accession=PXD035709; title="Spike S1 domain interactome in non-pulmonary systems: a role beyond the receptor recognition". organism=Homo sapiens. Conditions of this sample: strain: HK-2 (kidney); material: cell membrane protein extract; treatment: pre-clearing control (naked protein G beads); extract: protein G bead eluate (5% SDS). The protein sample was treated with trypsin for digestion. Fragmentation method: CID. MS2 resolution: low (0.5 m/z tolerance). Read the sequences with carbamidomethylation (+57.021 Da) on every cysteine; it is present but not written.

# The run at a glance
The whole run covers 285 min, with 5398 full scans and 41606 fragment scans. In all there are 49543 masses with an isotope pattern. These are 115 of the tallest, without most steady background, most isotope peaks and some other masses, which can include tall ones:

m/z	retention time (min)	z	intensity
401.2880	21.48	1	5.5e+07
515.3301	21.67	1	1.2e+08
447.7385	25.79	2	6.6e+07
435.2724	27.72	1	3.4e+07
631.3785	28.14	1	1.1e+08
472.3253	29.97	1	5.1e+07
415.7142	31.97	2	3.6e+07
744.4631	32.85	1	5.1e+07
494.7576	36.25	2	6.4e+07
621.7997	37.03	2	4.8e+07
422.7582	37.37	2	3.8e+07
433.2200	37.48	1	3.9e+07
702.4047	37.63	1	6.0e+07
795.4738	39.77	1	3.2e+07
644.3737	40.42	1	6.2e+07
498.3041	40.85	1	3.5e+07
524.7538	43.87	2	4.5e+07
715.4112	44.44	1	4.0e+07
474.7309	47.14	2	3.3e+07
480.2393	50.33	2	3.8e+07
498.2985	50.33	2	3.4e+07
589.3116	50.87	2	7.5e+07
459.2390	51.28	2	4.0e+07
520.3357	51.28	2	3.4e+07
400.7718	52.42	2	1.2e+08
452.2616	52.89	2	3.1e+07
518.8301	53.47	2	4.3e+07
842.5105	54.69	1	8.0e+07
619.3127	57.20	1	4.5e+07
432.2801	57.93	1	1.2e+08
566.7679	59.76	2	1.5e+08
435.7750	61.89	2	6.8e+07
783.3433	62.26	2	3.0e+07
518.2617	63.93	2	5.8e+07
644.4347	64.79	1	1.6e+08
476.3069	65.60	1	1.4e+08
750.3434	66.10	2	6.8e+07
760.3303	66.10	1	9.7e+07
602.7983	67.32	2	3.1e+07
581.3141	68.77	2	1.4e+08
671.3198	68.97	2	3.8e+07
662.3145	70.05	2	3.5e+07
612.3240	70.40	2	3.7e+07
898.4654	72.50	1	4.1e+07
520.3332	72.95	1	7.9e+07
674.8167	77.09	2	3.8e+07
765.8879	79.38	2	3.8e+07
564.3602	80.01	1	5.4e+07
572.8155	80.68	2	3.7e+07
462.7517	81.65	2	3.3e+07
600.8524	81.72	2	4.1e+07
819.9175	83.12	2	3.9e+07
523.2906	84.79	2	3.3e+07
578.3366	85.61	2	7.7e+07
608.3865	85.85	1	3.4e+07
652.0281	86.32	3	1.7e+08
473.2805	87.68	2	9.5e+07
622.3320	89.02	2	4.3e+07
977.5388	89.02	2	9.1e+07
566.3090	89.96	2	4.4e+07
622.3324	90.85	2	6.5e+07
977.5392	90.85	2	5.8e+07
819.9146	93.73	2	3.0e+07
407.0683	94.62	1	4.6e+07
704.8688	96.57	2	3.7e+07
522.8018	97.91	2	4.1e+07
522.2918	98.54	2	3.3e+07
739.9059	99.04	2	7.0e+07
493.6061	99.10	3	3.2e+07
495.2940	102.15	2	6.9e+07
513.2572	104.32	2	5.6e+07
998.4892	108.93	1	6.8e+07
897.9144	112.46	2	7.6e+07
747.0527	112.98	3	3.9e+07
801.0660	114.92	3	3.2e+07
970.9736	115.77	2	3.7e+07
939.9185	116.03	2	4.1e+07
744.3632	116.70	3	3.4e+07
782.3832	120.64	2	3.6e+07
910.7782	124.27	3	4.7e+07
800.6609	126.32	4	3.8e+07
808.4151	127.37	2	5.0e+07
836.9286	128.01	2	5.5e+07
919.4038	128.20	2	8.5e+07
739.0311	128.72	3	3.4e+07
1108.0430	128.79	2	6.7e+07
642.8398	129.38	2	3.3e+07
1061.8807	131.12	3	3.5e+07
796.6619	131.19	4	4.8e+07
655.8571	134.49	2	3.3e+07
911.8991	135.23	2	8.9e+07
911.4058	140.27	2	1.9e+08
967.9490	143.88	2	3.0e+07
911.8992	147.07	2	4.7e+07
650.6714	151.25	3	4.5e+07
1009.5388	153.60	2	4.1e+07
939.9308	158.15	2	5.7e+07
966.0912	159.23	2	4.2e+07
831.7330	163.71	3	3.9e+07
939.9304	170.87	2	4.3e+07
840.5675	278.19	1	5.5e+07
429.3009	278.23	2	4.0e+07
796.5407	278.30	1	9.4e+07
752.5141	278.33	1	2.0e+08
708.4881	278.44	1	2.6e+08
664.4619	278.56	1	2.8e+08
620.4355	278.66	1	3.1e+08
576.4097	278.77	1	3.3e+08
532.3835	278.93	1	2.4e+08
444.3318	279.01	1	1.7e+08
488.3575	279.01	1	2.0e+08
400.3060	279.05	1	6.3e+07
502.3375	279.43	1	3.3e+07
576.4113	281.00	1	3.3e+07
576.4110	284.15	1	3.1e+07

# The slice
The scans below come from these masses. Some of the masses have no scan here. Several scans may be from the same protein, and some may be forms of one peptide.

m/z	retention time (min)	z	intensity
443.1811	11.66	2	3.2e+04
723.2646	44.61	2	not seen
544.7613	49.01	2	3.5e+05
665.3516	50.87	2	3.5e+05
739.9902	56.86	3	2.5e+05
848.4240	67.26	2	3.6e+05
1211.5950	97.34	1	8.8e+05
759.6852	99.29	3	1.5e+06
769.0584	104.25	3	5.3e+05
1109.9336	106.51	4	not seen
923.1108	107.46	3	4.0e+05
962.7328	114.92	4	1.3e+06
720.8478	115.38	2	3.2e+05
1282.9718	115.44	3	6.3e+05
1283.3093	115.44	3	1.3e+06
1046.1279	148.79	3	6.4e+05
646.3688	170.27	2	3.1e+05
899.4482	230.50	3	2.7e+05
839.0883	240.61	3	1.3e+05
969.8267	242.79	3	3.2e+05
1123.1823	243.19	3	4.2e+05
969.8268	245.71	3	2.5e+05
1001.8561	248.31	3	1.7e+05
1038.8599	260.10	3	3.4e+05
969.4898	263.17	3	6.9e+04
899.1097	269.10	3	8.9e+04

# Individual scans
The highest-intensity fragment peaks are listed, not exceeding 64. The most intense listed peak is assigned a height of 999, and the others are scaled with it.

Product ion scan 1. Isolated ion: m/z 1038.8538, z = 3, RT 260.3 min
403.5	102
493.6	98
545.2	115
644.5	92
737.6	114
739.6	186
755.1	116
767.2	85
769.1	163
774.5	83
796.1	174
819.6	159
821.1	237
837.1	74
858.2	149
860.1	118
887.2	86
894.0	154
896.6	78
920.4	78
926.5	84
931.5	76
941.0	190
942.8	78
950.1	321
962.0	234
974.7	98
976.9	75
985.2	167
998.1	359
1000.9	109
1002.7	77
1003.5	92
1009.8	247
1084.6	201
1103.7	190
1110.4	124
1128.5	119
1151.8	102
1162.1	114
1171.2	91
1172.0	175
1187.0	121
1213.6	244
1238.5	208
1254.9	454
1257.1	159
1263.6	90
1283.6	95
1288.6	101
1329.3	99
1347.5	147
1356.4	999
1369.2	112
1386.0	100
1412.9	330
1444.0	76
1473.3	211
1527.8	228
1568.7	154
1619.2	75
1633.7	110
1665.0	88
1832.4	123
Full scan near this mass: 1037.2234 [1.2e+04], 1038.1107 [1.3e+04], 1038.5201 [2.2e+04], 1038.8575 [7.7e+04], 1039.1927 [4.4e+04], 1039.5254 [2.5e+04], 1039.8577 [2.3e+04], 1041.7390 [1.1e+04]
Sequences that fit:
* SQDDEIGDGTTGVVVLAGALLEEAEQLLDR isolated at M+1 (prob. 70%)
* SQDDEIGDGTTGVVVLAGALLEEAEQ(deam)LLDR (prob. 10%)
A deamidated peptide is hard to tell from a heavier isotope of the unmodified one.
Source protein: T-complex protein 1 subunit epsilon (CCT5, P48643), if the peptide is right
Annotated peaks (top candidate):
mz,ion
644.5,y5
737.6,b15++
821.1,y15++
858.2,b18++
860.1,b8
920.4,y17++
941.0,b20-H2O++
950.1,b20++
998.1,y19++
1084.6,y9-H2O
1162.1,b24-H2O++
1171.2,b24++
1213.6,y24++
1356.4,b27++
1412.9,b28++
1527.8,y14
1568.7,b16-H2O

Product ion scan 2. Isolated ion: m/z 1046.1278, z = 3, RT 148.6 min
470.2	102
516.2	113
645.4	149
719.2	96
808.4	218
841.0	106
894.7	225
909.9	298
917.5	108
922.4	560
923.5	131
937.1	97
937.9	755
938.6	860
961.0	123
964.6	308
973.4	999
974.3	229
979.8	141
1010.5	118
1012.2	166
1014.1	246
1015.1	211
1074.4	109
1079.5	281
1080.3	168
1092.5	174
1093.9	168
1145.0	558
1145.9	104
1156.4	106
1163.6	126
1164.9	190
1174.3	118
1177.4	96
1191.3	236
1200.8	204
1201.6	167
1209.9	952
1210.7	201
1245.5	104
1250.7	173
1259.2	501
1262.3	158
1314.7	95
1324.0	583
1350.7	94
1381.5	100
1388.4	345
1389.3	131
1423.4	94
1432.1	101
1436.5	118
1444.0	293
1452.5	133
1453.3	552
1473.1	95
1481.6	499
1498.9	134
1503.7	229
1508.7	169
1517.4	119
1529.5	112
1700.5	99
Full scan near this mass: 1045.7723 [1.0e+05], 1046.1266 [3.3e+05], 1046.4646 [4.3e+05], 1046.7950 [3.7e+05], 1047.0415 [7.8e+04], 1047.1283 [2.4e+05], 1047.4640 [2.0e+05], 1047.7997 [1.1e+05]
Sequences that fit:
* MTEEEVEMLVAGHEDSN(-nh3)GCINYEELVR (prob. 70%)
Source protein: a variant or close relative of Myosin light polypeptide 6 (MYL6, P60660), if the peptide is right
Annotated peaks:
mz,ion
516.2,y4
645.4,y5
719.2,b6
808.4,y6
841.0,y14++
894.7,b16++
909.9,y15++
922.4,y7
923.5,y7 isotope
937.9,y16++
964.6,y17-H2O++
973.4,y17++
1014.1,y18-H2O++
1074.4,b9-H2O
1079.5,y19++
1092.5,b9
1145.0,y20++
1164.9,b21++
1191.3,b10
1209.9,y21++
1259.2,y22++
1314.7,y23-H2O++
1324.0,y23++
1388.4,y24++
1432.1,b25++
1436.5,y12
1452.5,y25++
1481.6,b26++
1700.5,b15

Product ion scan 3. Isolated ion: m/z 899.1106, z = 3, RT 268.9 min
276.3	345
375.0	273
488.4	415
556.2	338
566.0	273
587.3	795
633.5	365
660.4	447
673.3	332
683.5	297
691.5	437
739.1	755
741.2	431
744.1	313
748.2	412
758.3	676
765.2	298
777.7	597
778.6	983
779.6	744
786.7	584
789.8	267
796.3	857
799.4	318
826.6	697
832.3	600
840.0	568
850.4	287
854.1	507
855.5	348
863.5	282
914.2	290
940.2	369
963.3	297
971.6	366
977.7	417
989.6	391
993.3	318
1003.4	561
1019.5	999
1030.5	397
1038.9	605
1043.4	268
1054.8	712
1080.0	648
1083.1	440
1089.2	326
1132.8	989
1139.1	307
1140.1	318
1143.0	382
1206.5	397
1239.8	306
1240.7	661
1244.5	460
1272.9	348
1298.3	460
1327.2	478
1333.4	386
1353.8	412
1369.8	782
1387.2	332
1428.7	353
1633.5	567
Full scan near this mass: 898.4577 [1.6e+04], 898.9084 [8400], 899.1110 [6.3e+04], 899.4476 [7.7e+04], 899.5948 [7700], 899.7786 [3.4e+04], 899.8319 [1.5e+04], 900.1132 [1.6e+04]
Sequences that fit:
* SADFVVEAIGDDVGTLGFSVEGPSQAK (prob. 90%)
Source protein: Filamin-A (FLNA, P21333)
Annotated peaks:
mz,ion
375.0,b7++
587.3,y6
739.1,y15++ or b15++
748.2,b7
796.3,y16++
854.1,y17++
989.6,b10
1038.9,y21++
1054.8,b21++
1239.8,b25++

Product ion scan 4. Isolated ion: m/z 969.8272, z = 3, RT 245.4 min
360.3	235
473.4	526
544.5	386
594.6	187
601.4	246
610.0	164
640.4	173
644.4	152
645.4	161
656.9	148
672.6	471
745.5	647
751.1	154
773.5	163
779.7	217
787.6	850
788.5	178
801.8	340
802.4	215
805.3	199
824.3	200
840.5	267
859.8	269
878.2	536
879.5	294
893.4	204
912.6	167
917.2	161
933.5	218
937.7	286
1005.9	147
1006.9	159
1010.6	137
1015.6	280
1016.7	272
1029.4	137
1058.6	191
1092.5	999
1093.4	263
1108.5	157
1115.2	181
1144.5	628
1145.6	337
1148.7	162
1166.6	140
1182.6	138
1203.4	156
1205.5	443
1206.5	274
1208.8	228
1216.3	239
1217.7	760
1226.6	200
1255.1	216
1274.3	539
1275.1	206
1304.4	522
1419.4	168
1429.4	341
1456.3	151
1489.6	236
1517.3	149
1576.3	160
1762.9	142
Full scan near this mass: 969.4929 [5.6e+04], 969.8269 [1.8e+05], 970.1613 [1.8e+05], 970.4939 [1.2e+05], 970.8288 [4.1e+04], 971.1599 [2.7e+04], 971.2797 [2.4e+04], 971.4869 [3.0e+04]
Sequences that fit:
* VAEFFQGVDVIVNASSVEDIDAGAIGQR isolated at M+1 (prob. 90%)
Source protein: Drebrin (DBN1, Q16643)
Annotated peaks:
mz,ion
360.3,y3
473.4,y4
544.5,y5
601.4,y6
672.6,y7
787.6,y8
788.5,y8 isotope
801.8,y16++
937.7,b18-H2O++
1015.6,y10
1092.5,b10
1144.5,y11
1145.6,y11 isotope
1205.5,b11
1206.5,b11 isotope
1208.8,b24-H2O++
1217.7,b24++
1226.6,y12-NH3
1274.3,b25++
1304.4,y25++
1762.9,b17

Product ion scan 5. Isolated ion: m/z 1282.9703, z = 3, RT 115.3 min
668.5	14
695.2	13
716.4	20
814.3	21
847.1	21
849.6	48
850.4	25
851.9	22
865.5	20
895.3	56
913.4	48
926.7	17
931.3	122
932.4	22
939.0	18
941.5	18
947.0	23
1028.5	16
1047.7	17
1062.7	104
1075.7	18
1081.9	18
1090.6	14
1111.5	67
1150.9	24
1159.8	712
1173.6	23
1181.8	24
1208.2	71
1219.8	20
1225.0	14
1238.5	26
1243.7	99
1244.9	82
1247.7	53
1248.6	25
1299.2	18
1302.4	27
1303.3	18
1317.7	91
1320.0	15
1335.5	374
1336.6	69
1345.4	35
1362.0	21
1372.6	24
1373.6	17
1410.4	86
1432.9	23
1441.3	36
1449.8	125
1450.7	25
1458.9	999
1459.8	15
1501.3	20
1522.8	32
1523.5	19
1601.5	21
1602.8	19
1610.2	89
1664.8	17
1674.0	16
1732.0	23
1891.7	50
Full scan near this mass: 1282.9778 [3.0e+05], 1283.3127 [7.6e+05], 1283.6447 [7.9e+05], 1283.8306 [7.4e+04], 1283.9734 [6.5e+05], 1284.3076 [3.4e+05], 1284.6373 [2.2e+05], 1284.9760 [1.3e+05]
Sequences that fit:
* ALDEVTSSQPPPLPPPPPPAQETQEPSPILDSEETR (prob. 90%)
Source protein: Drebrin (DBN1, Q16643)
Annotated peaks:
mz,ion
716.4,b7
913.4,b9-H2O
931.3,b9
932.4,b9 isotope
1062.7,y19++
1159.8,y21++
1208.2,y22++
1243.7,y11
1247.7,y23-H2O++
1317.7,b13-H2O
1335.5,b13
1336.6,b13 isotope
1372.6,y12
1373.6,y12 isotope
1410.4,y26++
1449.8,y27-H2O++
1458.9,y27++
1522.8,y28++
1610.2,y30++

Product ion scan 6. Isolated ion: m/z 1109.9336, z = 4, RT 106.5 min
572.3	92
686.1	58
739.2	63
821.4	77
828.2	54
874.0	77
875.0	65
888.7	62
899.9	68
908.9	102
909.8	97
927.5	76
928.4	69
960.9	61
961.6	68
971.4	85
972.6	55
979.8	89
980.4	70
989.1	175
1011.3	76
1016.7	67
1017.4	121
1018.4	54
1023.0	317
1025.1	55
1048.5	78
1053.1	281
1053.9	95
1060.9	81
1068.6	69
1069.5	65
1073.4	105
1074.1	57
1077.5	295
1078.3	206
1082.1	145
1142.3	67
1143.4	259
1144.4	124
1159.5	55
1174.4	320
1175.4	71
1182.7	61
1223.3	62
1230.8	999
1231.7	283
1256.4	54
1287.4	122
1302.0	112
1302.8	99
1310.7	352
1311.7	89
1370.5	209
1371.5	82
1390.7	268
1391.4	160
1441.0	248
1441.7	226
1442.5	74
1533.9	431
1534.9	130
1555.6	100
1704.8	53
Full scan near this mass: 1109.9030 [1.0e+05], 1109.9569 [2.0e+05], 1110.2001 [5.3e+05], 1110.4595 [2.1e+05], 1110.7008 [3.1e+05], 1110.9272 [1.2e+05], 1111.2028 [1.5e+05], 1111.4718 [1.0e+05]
Sequences that fit:
* DIGCDQHTSCPVGQTCCPSLGGSWACCQLPHAVCCEDR isolated at M+1 (prob. 70%)
* DIGCDQHTSCPVGQTCCPSLGGSWACCQ(deam)LPHAVCCEDR (prob. 5%)
Source protein: Progranulin (GRN, P28799), if the peptide is right
Annotated peaks (top candidate):
mz,ion
572.3,y9++
739.2,y5
874.0,y22+++
908.9,b16++
989.1,b17++
1023.0,y26+++
1082.1,y18++ or y28-H2O+++
1143.4,y9
1144.4,y9 isotope
1174.4,b10
1175.4,b10 isotope
1230.8,y21++
1256.4,y10
1302.0,y22-NH3++ or y22-H2O++
1310.7,y22++
1370.5,b12
1371.5,b12 isotope
1390.7,y23++
1441.0,y24++ or y37+++
1533.9,y26++
1555.6,b14
1704.8,y13

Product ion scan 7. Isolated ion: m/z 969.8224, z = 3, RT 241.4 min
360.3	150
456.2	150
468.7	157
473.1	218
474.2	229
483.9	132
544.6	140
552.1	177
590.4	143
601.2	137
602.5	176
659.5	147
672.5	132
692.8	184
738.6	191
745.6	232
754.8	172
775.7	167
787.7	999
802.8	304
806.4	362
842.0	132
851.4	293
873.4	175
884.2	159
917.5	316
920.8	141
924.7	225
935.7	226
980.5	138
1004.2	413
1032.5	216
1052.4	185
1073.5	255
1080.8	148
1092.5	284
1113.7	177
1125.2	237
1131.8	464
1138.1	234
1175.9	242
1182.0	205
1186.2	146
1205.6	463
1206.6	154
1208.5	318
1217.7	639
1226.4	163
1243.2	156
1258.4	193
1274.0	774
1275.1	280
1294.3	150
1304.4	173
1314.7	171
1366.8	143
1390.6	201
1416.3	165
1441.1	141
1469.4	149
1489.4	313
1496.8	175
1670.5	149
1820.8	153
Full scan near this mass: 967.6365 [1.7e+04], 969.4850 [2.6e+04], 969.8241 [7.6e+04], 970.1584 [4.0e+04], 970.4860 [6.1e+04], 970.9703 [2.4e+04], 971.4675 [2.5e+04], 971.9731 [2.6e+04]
Sequences that fit:
* VAEFFQGVDVIVNASSVEDIDAGAIGQR isolated at M+1 (prob. 75%)
Source protein: Drebrin (DBN1, Q16643), if the peptide is right
Annotated peaks:
mz,ion
360.3,y3
456.2,y4-NH3
473.1,y4
601.2,y6
672.5,y7
745.6,b14++
787.7,y8
851.4,y17++
1004.2,b19++
1092.5,b10
1182.0,b23++
1205.6,b11
1206.6,b11 isotope
1208.5,b24-H2O++
1217.7,b24++
1274.0,b25++
1304.4,y25++
1366.8,b27++

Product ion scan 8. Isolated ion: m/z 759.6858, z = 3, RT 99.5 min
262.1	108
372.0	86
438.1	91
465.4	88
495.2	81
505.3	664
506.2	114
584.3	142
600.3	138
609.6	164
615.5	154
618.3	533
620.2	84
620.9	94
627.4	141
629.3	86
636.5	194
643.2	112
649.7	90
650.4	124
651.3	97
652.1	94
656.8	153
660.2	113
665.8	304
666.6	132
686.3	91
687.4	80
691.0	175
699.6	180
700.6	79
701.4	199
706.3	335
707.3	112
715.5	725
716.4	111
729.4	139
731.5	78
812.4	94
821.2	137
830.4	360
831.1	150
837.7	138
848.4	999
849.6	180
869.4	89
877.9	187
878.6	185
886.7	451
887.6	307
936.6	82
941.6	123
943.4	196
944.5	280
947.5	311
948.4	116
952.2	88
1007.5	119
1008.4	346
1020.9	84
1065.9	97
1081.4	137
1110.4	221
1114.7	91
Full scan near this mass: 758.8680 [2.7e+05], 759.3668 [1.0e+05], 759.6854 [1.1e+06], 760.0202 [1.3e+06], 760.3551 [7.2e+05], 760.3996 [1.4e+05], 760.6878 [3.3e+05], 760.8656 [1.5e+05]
Sequences that fit:
* VHSPSGALEECYVTEIDQDK (prob. 99%)
Source protein: Filamin-A (FLNA, P21333)
Annotated peaks:
mz,ion
262.1,y2
505.3,y4
506.2,y4 isotope
584.3,b11++
600.3,y5-H2O
618.3,y5
665.8,b12++
706.3,b13-H2O++
715.5,b13++
729.4,y6-H2O
731.5,b8-H2O
830.4,b15++
848.4,y7
849.6,y7 isotope
886.7,b16++
944.5,b17++
947.5,y8
948.4,y8 isotope
1007.5,b10
1008.4,b18++
1020.9,y18++
1065.9,b19++
1110.4,y9

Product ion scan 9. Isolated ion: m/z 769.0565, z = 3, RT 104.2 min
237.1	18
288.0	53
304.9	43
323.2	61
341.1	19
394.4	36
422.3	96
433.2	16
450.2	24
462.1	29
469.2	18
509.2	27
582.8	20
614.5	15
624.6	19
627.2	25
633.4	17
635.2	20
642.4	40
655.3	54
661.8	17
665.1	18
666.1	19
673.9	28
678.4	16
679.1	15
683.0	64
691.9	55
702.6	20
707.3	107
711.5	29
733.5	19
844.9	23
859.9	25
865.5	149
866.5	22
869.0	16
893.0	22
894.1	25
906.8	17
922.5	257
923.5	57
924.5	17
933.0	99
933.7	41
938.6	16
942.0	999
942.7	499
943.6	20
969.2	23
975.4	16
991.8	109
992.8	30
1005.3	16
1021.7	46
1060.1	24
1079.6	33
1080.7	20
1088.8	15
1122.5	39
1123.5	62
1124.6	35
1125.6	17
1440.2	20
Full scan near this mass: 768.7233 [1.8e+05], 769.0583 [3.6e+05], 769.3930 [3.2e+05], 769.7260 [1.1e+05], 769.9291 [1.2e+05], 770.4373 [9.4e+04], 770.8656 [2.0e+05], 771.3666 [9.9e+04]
Sequences that fit:
* GQHVPGSPFQFTVGPLGEGGAHK isolated at M+1 (prob. 90%)
Source protein: Filamin-A (FLNA, P21333) (or a close relative)
Annotated peaks:
mz,ion
323.2,b3
422.3,b4
462.1,y10++
582.8,b11-H2O++
642.4,b12++
655.3,y7
683.0,b13-H2O++
691.9,b13++
707.3,y21+++
711.5,b14-H2O++
865.5,y9
866.5,y9 isotope
922.5,y10
923.5,y10 isotope
933.0,y19-H2O++
942.0,y19++
991.8,y20++
1021.7,y11
1060.1,y21++
1079.6,b22++
1122.5,y12

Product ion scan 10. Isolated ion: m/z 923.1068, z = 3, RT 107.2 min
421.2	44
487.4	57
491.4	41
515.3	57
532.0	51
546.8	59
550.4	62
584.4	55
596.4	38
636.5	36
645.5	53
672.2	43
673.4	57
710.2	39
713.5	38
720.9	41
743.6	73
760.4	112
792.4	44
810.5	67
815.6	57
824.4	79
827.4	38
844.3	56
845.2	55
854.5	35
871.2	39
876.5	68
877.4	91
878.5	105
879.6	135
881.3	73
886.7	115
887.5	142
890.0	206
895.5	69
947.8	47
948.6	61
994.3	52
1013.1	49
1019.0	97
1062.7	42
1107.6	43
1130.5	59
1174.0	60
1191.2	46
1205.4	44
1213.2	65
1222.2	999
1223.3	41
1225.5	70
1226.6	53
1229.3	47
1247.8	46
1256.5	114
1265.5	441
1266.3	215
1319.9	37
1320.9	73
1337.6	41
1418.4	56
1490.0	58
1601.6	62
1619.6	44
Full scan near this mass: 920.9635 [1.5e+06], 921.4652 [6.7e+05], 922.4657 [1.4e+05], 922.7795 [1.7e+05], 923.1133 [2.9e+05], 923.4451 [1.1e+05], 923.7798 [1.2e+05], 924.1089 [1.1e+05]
Sequences that fit:
* VHSPSGALEECYVTEIDQDKYAVR isolated at M+1 (prob. 75%)
Source protein: Filamin-A (FLNA, P21333), if the peptide is right
Annotated peaks:
mz,ion
421.2,b4
584.4,b11++
878.5,b9
879.6,y7
886.7,b16++
890.0,y23+++
994.3,y8
1107.6,y9
1222.2,y21++
1256.5,y22-H2O++
1265.5,y22++
1337.6,y11

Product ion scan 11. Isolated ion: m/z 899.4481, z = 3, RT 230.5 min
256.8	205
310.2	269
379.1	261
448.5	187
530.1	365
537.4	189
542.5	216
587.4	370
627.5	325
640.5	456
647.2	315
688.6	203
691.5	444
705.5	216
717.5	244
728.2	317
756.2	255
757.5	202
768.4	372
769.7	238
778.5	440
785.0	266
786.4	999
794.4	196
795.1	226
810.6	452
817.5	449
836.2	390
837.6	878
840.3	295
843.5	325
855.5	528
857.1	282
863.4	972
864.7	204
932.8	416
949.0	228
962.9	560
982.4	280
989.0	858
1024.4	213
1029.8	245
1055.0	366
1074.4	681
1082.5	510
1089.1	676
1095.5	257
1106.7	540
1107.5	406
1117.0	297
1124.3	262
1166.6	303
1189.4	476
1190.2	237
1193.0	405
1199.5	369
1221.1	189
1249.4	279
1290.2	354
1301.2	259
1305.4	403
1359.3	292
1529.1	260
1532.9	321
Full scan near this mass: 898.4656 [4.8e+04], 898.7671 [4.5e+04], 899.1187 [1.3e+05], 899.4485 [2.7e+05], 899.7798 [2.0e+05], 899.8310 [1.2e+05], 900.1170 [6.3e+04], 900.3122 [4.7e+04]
Sequences that fit:
* SADFVVEAIGDDVGTLGFSVEGPSQAK isolated at M+1 (prob. 55%)
Source protein: Filamin-A (FLNA, P21333), if the peptide is right
Annotated peaks:
mz,ion
530.1,y5
587.4,y6
688.6,b14++
1055.0,b21++
1106.7,y11
1166.6,b24-H2O++

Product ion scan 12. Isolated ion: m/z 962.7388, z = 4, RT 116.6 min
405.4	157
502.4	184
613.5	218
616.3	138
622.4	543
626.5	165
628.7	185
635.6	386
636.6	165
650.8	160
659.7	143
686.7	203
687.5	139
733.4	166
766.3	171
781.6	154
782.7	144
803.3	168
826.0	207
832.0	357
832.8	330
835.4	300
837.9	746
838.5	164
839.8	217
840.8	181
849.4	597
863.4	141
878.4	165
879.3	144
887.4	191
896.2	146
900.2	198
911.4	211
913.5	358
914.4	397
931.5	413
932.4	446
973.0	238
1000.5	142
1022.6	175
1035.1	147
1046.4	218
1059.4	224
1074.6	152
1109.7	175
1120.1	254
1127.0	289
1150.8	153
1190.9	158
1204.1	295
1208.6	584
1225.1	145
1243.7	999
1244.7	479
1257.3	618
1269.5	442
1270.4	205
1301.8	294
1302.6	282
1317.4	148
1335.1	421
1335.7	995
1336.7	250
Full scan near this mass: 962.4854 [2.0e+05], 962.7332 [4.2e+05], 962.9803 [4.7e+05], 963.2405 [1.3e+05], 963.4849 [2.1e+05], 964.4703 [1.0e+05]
Sequences that fit:
* ALDEVTSSQPPPLPPPPPPAQETQEPSPILDSEETR isolated at M+1 (prob. 50%)
Source protein: Drebrin (DBN1, Q16643), if the peptide is right
Annotated peaks:
mz,ion
405.4,y3
622.4,y11++
803.3,b8
849.4,y7
911.4,b18++
913.5,b9-H2O
931.5,b9
1059.4,y9 or b21++
1243.7,y11
1244.7,y11 isotope
1335.7,b13
1336.7,b13 isotope

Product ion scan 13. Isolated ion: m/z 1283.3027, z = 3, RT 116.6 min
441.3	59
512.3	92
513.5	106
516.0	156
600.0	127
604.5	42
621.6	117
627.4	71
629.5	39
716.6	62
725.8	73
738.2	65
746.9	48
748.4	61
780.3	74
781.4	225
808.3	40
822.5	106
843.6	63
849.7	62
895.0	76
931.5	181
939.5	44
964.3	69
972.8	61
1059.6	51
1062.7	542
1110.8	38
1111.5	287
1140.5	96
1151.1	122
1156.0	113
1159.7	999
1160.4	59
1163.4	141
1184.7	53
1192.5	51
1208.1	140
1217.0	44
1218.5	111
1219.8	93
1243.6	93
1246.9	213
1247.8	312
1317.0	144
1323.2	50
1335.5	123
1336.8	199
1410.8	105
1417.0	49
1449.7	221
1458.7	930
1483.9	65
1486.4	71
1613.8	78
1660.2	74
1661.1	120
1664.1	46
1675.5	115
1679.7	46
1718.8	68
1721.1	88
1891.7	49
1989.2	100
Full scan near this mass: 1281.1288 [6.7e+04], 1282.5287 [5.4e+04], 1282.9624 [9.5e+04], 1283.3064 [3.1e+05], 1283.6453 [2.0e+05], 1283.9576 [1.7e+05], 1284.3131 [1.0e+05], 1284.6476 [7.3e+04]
Sequences that fit:
* ALDEVTSSQPPPLPPPPPPAQETQEPSPILDSEETR isolated at M+1 (prob. 85%)
Source protein: Drebrin (DBN1, Q16643)
Annotated peaks:
mz,ion
629.5,b6
931.5,b9
1059.6,y9
1062.7,y19++
1111.5,y20++
1159.7,y21++
1208.1,y22++
1243.6,y11
1247.8,y23-H2O++
1335.5,b13
1449.7,y27-H2O++
1458.7,y27++
1613.8,b31++
1660.2,y31++
1989.2,b20

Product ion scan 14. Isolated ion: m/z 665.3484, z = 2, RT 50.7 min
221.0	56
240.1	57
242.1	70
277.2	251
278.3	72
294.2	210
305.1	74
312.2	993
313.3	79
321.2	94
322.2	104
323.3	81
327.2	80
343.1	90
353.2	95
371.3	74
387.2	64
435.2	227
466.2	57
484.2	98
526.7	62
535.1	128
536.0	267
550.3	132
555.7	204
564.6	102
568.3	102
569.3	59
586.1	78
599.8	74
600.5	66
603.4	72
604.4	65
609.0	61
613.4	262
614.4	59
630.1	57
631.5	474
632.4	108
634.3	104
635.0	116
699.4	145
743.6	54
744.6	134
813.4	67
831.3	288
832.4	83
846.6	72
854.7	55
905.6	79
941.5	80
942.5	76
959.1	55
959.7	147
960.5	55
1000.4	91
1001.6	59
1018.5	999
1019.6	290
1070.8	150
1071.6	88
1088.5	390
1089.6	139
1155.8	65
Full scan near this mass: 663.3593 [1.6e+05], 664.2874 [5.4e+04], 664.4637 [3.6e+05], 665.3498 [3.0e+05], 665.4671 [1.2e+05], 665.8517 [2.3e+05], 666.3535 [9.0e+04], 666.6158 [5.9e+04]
Sequences that fit:
* LKEQSIFGDHR (prob. 99%)
Source protein: Drebrin (DBN1, Q16643)
Annotated peaks:
mz,ion
242.1,b2
294.2,y2-H2O
312.2,y2
343.1,a3
353.2,b3-H2O
371.3,b3
466.2,y4-H2O
484.2,y4
568.3,b5-H2O
609.0,y10++
613.4,y5-H2O
631.5,y5
632.4,y5 isotope
699.4,b6
744.6,y6
813.4,y7-H2O
831.3,y7
832.4,y7 isotope
846.6,b7
941.5,y8-H2O
959.7,y8
960.5,y8 isotope
1018.5,b9
1019.6,b9 isotope
1088.5,y9
1089.6,y9 isotope
1155.8,b10

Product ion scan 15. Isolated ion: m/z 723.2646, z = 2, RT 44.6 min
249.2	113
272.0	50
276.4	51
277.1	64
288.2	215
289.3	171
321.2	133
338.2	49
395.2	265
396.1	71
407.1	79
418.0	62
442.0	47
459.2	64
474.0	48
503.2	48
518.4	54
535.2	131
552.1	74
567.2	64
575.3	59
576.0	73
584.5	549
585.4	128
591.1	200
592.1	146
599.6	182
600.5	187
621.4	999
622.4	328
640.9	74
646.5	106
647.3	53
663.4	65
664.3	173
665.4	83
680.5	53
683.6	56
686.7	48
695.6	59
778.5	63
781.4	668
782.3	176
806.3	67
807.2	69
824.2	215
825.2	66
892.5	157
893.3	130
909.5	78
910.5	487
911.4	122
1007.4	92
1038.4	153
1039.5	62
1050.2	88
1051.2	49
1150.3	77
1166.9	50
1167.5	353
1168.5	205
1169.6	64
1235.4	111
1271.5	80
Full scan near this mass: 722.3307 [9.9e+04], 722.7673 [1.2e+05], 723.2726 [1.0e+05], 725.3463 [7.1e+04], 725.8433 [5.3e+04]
Sequences that fit:
* MDCQECPEGYR isolated at M+1 (prob. 85%)
Source protein: Filamin-A (FLNA, P21333)
Annotated peaks:
mz,ion
321.2,y2-NH3
338.2,y2
395.2,y3
396.1,y3 isotope
407.1,b3
535.2,b4
621.4,y5
622.4,y5 isotope
664.3,b5
665.4,b5 isotope
781.4,y6
782.3,y6 isotope
806.3,b6-H2O
807.2,b6-NH3
824.2,b6
825.2,b6 isotope
892.5,y7-H2O
910.5,y7
911.4,y7 isotope
1038.4,y8
1039.5,y8 isotope

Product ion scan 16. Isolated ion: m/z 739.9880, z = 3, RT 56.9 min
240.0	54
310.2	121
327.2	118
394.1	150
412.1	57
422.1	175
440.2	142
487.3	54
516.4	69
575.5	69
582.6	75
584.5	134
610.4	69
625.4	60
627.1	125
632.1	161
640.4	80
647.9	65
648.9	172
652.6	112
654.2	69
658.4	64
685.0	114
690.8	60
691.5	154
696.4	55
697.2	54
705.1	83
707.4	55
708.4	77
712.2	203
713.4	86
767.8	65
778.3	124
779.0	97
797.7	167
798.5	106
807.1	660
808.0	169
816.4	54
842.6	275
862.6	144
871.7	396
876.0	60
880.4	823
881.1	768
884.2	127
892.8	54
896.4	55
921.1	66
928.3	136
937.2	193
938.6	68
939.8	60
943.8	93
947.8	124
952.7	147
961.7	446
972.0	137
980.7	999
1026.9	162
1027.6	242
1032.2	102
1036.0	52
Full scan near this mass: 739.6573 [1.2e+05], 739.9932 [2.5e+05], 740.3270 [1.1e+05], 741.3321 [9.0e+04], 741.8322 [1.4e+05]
Sequences that fit:
* EQSIFGDHRDEEEETHMK isolated at M+1 (prob. 85%)
Source protein: Drebrin (DBN1, Q16643)
Annotated peaks:
mz,ion
240.0,b2-H2O
327.2,b3-H2O
440.2,b4-H2O
516.4,y4
584.5,b10-H2O++
648.9,b11-H2O++
652.6,y10++
807.1,y13++
880.4,y14++
892.8,b15-H2O++
896.4,b8-H2O
937.2,y15++
961.7,b16-H2O++
980.7,y16++
1026.9,b17-H2O++
1032.2,y8

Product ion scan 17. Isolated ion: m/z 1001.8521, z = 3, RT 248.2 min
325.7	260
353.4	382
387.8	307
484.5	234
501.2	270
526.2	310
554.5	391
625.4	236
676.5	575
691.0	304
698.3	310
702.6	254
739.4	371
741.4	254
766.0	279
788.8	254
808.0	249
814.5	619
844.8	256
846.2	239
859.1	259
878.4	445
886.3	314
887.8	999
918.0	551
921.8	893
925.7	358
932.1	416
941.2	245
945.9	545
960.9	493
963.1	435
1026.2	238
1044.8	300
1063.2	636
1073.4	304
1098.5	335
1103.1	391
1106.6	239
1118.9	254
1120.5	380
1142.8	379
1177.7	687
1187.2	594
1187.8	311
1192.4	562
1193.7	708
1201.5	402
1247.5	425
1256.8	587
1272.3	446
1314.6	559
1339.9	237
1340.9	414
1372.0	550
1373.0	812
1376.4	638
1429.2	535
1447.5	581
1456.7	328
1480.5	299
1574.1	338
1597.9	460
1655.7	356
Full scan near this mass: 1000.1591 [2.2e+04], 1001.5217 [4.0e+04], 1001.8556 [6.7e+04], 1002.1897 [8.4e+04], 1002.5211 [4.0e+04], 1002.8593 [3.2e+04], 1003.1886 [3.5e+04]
Sequences that fit:
* FETLEPEMNTLAAQITAVNDIAEQLLK isolated at M+1 (prob. 70%)
* FETLEPEMNTLAAQ(deam)ITAVNDIAEQLLK (prob. 5%)
Source protein: Spectrin beta chain, non-erythrocytic 2 (SPTBN2, O15020), if the peptide is right
Annotated peaks (top candidate):
mz,ion
501.2,y4
788.8,b14++
814.5,y7
844.8,b15++
846.2,b7
886.3,b16-H2O++
1187.2,b22++
1192.4,b10 or y22++
1256.8,y23++
1314.6,y12
1372.0,b25++
1376.4,b12
1429.2,b26++
1447.5,b13

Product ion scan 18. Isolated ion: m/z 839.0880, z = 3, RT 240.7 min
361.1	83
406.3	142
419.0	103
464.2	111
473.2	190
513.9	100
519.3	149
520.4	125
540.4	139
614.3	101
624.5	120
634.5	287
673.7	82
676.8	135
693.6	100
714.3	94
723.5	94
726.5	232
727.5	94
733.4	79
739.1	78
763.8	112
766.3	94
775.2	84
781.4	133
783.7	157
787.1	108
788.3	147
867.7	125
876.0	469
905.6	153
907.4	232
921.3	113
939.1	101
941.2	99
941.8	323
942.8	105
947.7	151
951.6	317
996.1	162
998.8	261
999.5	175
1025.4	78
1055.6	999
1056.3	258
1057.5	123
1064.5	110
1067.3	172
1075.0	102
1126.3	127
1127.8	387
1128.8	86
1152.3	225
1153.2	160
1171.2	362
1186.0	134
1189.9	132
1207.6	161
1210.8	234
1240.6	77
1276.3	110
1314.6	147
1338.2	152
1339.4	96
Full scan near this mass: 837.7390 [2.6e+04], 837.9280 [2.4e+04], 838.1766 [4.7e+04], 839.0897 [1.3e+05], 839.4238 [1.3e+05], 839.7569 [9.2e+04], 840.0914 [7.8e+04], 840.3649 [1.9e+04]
Sequences that fit:
* LVPDSDVEELLQILDAMDICAR (prob. 90%)
Source protein: Death-associated protein kinase 1 (DAPK1, P53355)
Annotated peaks:
mz,ion
406.3,y3
419.0,y7++
519.3,y4
634.5,y5
726.5,b7 or b13++
876.0,b16++
941.8,b17++
951.6,y8
999.5,b18++
1055.6,b19++
1064.5,y9
1152.3,y20++
1171.2,b21++
1210.8,b11

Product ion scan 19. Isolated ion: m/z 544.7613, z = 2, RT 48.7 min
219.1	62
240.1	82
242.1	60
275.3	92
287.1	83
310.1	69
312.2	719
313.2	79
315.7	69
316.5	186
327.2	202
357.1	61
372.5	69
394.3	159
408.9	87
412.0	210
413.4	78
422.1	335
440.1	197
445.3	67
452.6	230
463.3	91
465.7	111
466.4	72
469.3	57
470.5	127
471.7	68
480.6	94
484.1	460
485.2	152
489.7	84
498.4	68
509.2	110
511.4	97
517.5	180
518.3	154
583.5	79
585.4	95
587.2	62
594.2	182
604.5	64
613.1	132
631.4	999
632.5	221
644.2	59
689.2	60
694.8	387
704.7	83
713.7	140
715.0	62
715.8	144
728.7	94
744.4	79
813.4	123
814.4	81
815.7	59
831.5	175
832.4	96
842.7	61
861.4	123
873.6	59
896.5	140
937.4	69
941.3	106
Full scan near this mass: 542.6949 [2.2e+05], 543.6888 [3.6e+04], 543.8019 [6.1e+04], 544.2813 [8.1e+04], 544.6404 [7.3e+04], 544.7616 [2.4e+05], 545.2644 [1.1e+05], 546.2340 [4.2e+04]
Relative to scan 14, the neutral mass is about 241.17 Da lighter. Recurring here: scan 14's y2, y4, y5, y6 and y7.
Sequences that fit:
* EQSIFGDHR (prob. 99%)
Source protein: Drebrin (DBN1, Q16643)
Annotated peaks:
mz,ion
240.1,b2-H2O
312.2,y2
316.5,y5++
327.2,b3-H2O
466.4,y4-H2O
480.6,y8++
484.1,y4
485.2,y4 isotope
587.2,b5-H2O
631.4,y5
632.5,y5 isotope
644.2,b6-H2O
744.4,y6
831.5,y7
832.4,y7 isotope
896.5,b8-H2O

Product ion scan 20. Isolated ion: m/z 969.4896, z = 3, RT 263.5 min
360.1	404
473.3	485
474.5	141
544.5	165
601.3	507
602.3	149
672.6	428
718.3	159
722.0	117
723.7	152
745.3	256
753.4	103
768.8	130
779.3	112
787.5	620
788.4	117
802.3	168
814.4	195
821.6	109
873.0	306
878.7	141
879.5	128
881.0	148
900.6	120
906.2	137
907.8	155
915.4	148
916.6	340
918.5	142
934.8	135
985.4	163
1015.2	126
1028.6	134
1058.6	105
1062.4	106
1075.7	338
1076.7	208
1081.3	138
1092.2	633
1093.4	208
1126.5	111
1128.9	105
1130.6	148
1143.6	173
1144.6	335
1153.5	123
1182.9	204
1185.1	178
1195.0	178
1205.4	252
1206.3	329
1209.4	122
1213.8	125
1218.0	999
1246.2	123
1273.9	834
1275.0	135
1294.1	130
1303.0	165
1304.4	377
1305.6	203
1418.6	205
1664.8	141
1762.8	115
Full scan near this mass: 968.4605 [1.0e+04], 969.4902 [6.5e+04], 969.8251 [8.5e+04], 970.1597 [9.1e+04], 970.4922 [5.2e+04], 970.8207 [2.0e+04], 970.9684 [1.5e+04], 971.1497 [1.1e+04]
Sequences that fit:
* VAEFFQGVDVIVNASSVEDIDAGAIGQR (prob. 99%)
Source protein: Drebrin (DBN1, Q16643)
Annotated peaks:
mz,ion
360.1,y3
473.3,y4
474.5,y4 isotope
544.5,y5
601.3,y6
602.3,y6 isotope
672.6,y7
745.3,b14++ or y15++
779.3,b7
787.5,y8
788.4,y8 isotope
802.3,y16++
873.0,b17-H2O++
900.6,y9
907.8,y18++
1015.2,y20++ or y10
1126.5,y11-H2O
1144.6,y11
1153.5,b22++
1205.4,b11
1218.0,b24++
1273.9,b25++
1303.0,b26++
1304.4,y25++
1418.6,b13
1762.8,b17

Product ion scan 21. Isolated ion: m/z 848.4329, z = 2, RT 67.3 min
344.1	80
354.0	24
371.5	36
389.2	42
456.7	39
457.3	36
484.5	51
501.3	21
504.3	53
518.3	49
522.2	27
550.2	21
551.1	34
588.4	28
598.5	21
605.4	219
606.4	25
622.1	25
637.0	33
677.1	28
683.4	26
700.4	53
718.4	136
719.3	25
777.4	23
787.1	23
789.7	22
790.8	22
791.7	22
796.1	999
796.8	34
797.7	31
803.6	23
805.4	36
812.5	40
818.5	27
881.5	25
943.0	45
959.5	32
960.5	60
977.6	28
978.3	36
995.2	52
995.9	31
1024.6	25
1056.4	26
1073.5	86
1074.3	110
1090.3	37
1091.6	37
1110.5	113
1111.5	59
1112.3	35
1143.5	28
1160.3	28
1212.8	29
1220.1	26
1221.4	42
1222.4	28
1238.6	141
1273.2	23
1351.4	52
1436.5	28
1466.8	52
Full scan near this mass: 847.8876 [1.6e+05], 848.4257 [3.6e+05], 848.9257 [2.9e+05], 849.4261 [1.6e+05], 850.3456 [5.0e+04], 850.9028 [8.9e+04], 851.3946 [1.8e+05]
Sequences that fit:
* FLQDTIEEM(ox)ALKNK (prob. 90%)
Source protein: Mitochondrial proton/calcium exchanger protein (LETM1, O95202)
Annotated peaks:
mz,ion
504.3,b4
605.4,b5
606.4,b5 isotope
700.4,b6-H2O
718.4,b6
719.3,b6 isotope
959.5,b8-NH3
960.5,y8-H2O
1073.5,y9-H2O
1091.6,y9

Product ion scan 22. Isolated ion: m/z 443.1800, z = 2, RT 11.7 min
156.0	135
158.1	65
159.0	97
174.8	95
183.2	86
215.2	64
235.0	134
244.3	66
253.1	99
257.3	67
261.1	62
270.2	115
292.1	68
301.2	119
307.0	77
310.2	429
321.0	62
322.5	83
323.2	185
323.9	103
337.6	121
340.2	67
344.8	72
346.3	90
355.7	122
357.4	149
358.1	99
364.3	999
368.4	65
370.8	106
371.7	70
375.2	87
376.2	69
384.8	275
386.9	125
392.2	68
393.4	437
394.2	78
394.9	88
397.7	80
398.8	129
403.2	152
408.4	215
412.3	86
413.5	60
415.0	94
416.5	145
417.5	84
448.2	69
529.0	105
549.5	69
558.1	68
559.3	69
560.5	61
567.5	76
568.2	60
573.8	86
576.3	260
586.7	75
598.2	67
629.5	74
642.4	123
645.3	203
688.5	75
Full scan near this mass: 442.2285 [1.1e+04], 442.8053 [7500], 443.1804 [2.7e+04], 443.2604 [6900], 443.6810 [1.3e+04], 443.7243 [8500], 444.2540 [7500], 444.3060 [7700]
Sequences that fit:
* GTCEQGPH (prob. 99%)
Source protein: Progranulin (GRN, P28799)
Annotated peaks:
mz,ion
156.0,y1
159.0,b2
253.1,y2
292.1,y3-H2O
301.2,b3-H2O
310.2,y3
364.3,y6++
448.2,b4
558.1,b5-H2O
559.3,b5-NH3
576.3,b5

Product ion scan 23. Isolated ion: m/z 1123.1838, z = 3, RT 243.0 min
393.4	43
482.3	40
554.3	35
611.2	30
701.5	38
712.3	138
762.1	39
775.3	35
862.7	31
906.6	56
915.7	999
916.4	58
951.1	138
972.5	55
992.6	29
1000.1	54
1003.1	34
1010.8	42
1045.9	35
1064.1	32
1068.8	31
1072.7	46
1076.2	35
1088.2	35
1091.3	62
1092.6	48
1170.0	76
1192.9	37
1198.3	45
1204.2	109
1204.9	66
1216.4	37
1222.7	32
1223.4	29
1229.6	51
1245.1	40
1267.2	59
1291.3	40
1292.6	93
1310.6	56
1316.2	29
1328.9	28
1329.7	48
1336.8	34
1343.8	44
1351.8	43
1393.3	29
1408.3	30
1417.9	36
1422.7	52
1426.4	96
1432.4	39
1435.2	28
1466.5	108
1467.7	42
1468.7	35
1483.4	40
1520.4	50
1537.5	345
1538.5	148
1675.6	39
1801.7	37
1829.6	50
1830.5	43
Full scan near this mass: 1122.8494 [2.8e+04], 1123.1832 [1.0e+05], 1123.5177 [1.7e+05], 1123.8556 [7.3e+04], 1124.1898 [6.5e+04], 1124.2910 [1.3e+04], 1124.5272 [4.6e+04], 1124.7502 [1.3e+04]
Sequences that fit:
* NPTDAYLDAMMN(deam)EAPGPINFTMFLTMFGEK (prob. 65%)
* NPTDAYLDAMMNEAPGPINFTMFLTMFGEK isolated at M+1 (prob. 15%)
* NPTDAYLDAMMNEAPGPIN(deam)FTMFLTMFGEK (prob. 10%)
Source protein: Myosin regulatory light chain 12B (MYL12B, O14950)
Annotated peaks (top candidate):
mz,ion
611.2,y5
712.3,y6
775.3,b7
915.7,y16++
951.1,y17++
972.5,y8
1092.6,b10
1204.2,y21++
1223.4,b11
1426.4,y25-H2O++
1435.2,y25++
1467.7,b13
1468.7,b13 isotope
1537.5,b28-H2O++

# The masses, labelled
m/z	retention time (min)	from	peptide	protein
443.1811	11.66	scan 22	GTCEQGPH	GRN
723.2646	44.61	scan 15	MDCQECPEGYR isolated at M+1	FLNA
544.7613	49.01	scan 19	EQSIFGDHR	DBN1
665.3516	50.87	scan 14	LKEQSIFGDHR	DBN1
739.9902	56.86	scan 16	EQSIFGDHRDEEEETHMK isolated at M+1	DBN1
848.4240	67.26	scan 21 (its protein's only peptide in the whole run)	FLQDTIEEM(ox)ALKNK	LETM1 (rests on one peptide)
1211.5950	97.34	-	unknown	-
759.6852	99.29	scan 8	VHSPSGALEECYVTEIDQDK	FLNA
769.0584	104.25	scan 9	GQHVPGSPFQFTVGPLGEGGAHK isolated at M+1	FLNA (or a close relative)
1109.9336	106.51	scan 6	DIGCDQHTSCPVGQTCCPSLGGSWACCQLPHAVCCEDR isolated at M+1 (uncertain)	GRN, if the peptide is right
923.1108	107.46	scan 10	VHSPSGALEECYVTEIDQDKYAVR isolated at M+1 (uncertain)	FLNA, if the peptide is right
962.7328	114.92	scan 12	ALDEVTSSQPPPLPPPPPPAQETQEPSPILDSEETR isolated at M+1 (only a guess)	DBN1, if the peptide is right
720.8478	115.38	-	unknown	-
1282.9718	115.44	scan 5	ALDEVTSSQPPPLPPPPPPAQETQEPSPILDSEETR	DBN1
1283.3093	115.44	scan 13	ALDEVTSSQPPPLPPPPPPAQETQEPSPILDSEETR isolated at M+1	DBN1
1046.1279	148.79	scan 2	MTEEEVEMLVAGHEDSN(-nh3)GCINYEELVR (uncertain)	a variant or close relative of MYL6, if the peptide is right
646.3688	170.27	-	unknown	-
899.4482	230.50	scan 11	SADFVVEAIGDDVGTLGFSVEGPSQAK isolated at M+1 (uncertain)	FLNA, if the peptide is right
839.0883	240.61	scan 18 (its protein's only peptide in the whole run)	LVPDSDVEELLQILDAMDICAR	DAPK1 (rests on one peptide)
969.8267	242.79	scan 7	VAEFFQGVDVIVNASSVEDIDAGAIGQR isolated at M+1 (uncertain)	DBN1, if the peptide is right
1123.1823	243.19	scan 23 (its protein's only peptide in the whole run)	NPTDAYLDAMMN(deam)EAPGPINFTMFLTMFGEK (modification uncertain)	MYL12B (rests on one peptide)
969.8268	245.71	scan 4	VAEFFQGVDVIVNASSVEDIDAGAIGQR isolated at M+1	DBN1
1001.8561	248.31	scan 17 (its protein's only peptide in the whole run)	FETLEPEMNTLAAQITAVNDIAEQLLK isolated at M+1 (uncertain)	SPTBN2, if the peptide is right (rests on one peptide)
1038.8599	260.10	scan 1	SQDDEIGDGTTGVVVLAGALLEEAEQLLDR isolated at M+1 (uncertain)	CCT5, if the peptide is right
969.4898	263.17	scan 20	VAEFFQGVDVIVNASSVEDIDAGAIGQR	DBN1
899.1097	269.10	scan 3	SADFVVEAIGDDVGTLGFSVEGPSQAK	FLNA

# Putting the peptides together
- Scans 3, 8, 9 and 15: 4 peptides of Filamin-A (FLNA, P21333). These scans cover residues 594-620, 2218-2240, 2368-2387 and 2474-2484 of its 2647 residues. 1 of the peptides could also come from a close relative. Scans 10 and 11 may belong here too.
- Scans 4, 5, 13, 14, 16, 19 and 20: 5 peptides of Drebrin (DBN1, Q16643). These scans cover residues 105-132, 251-270 and 355-390 of its 649 residues. Scans 7 and 12 may belong here too.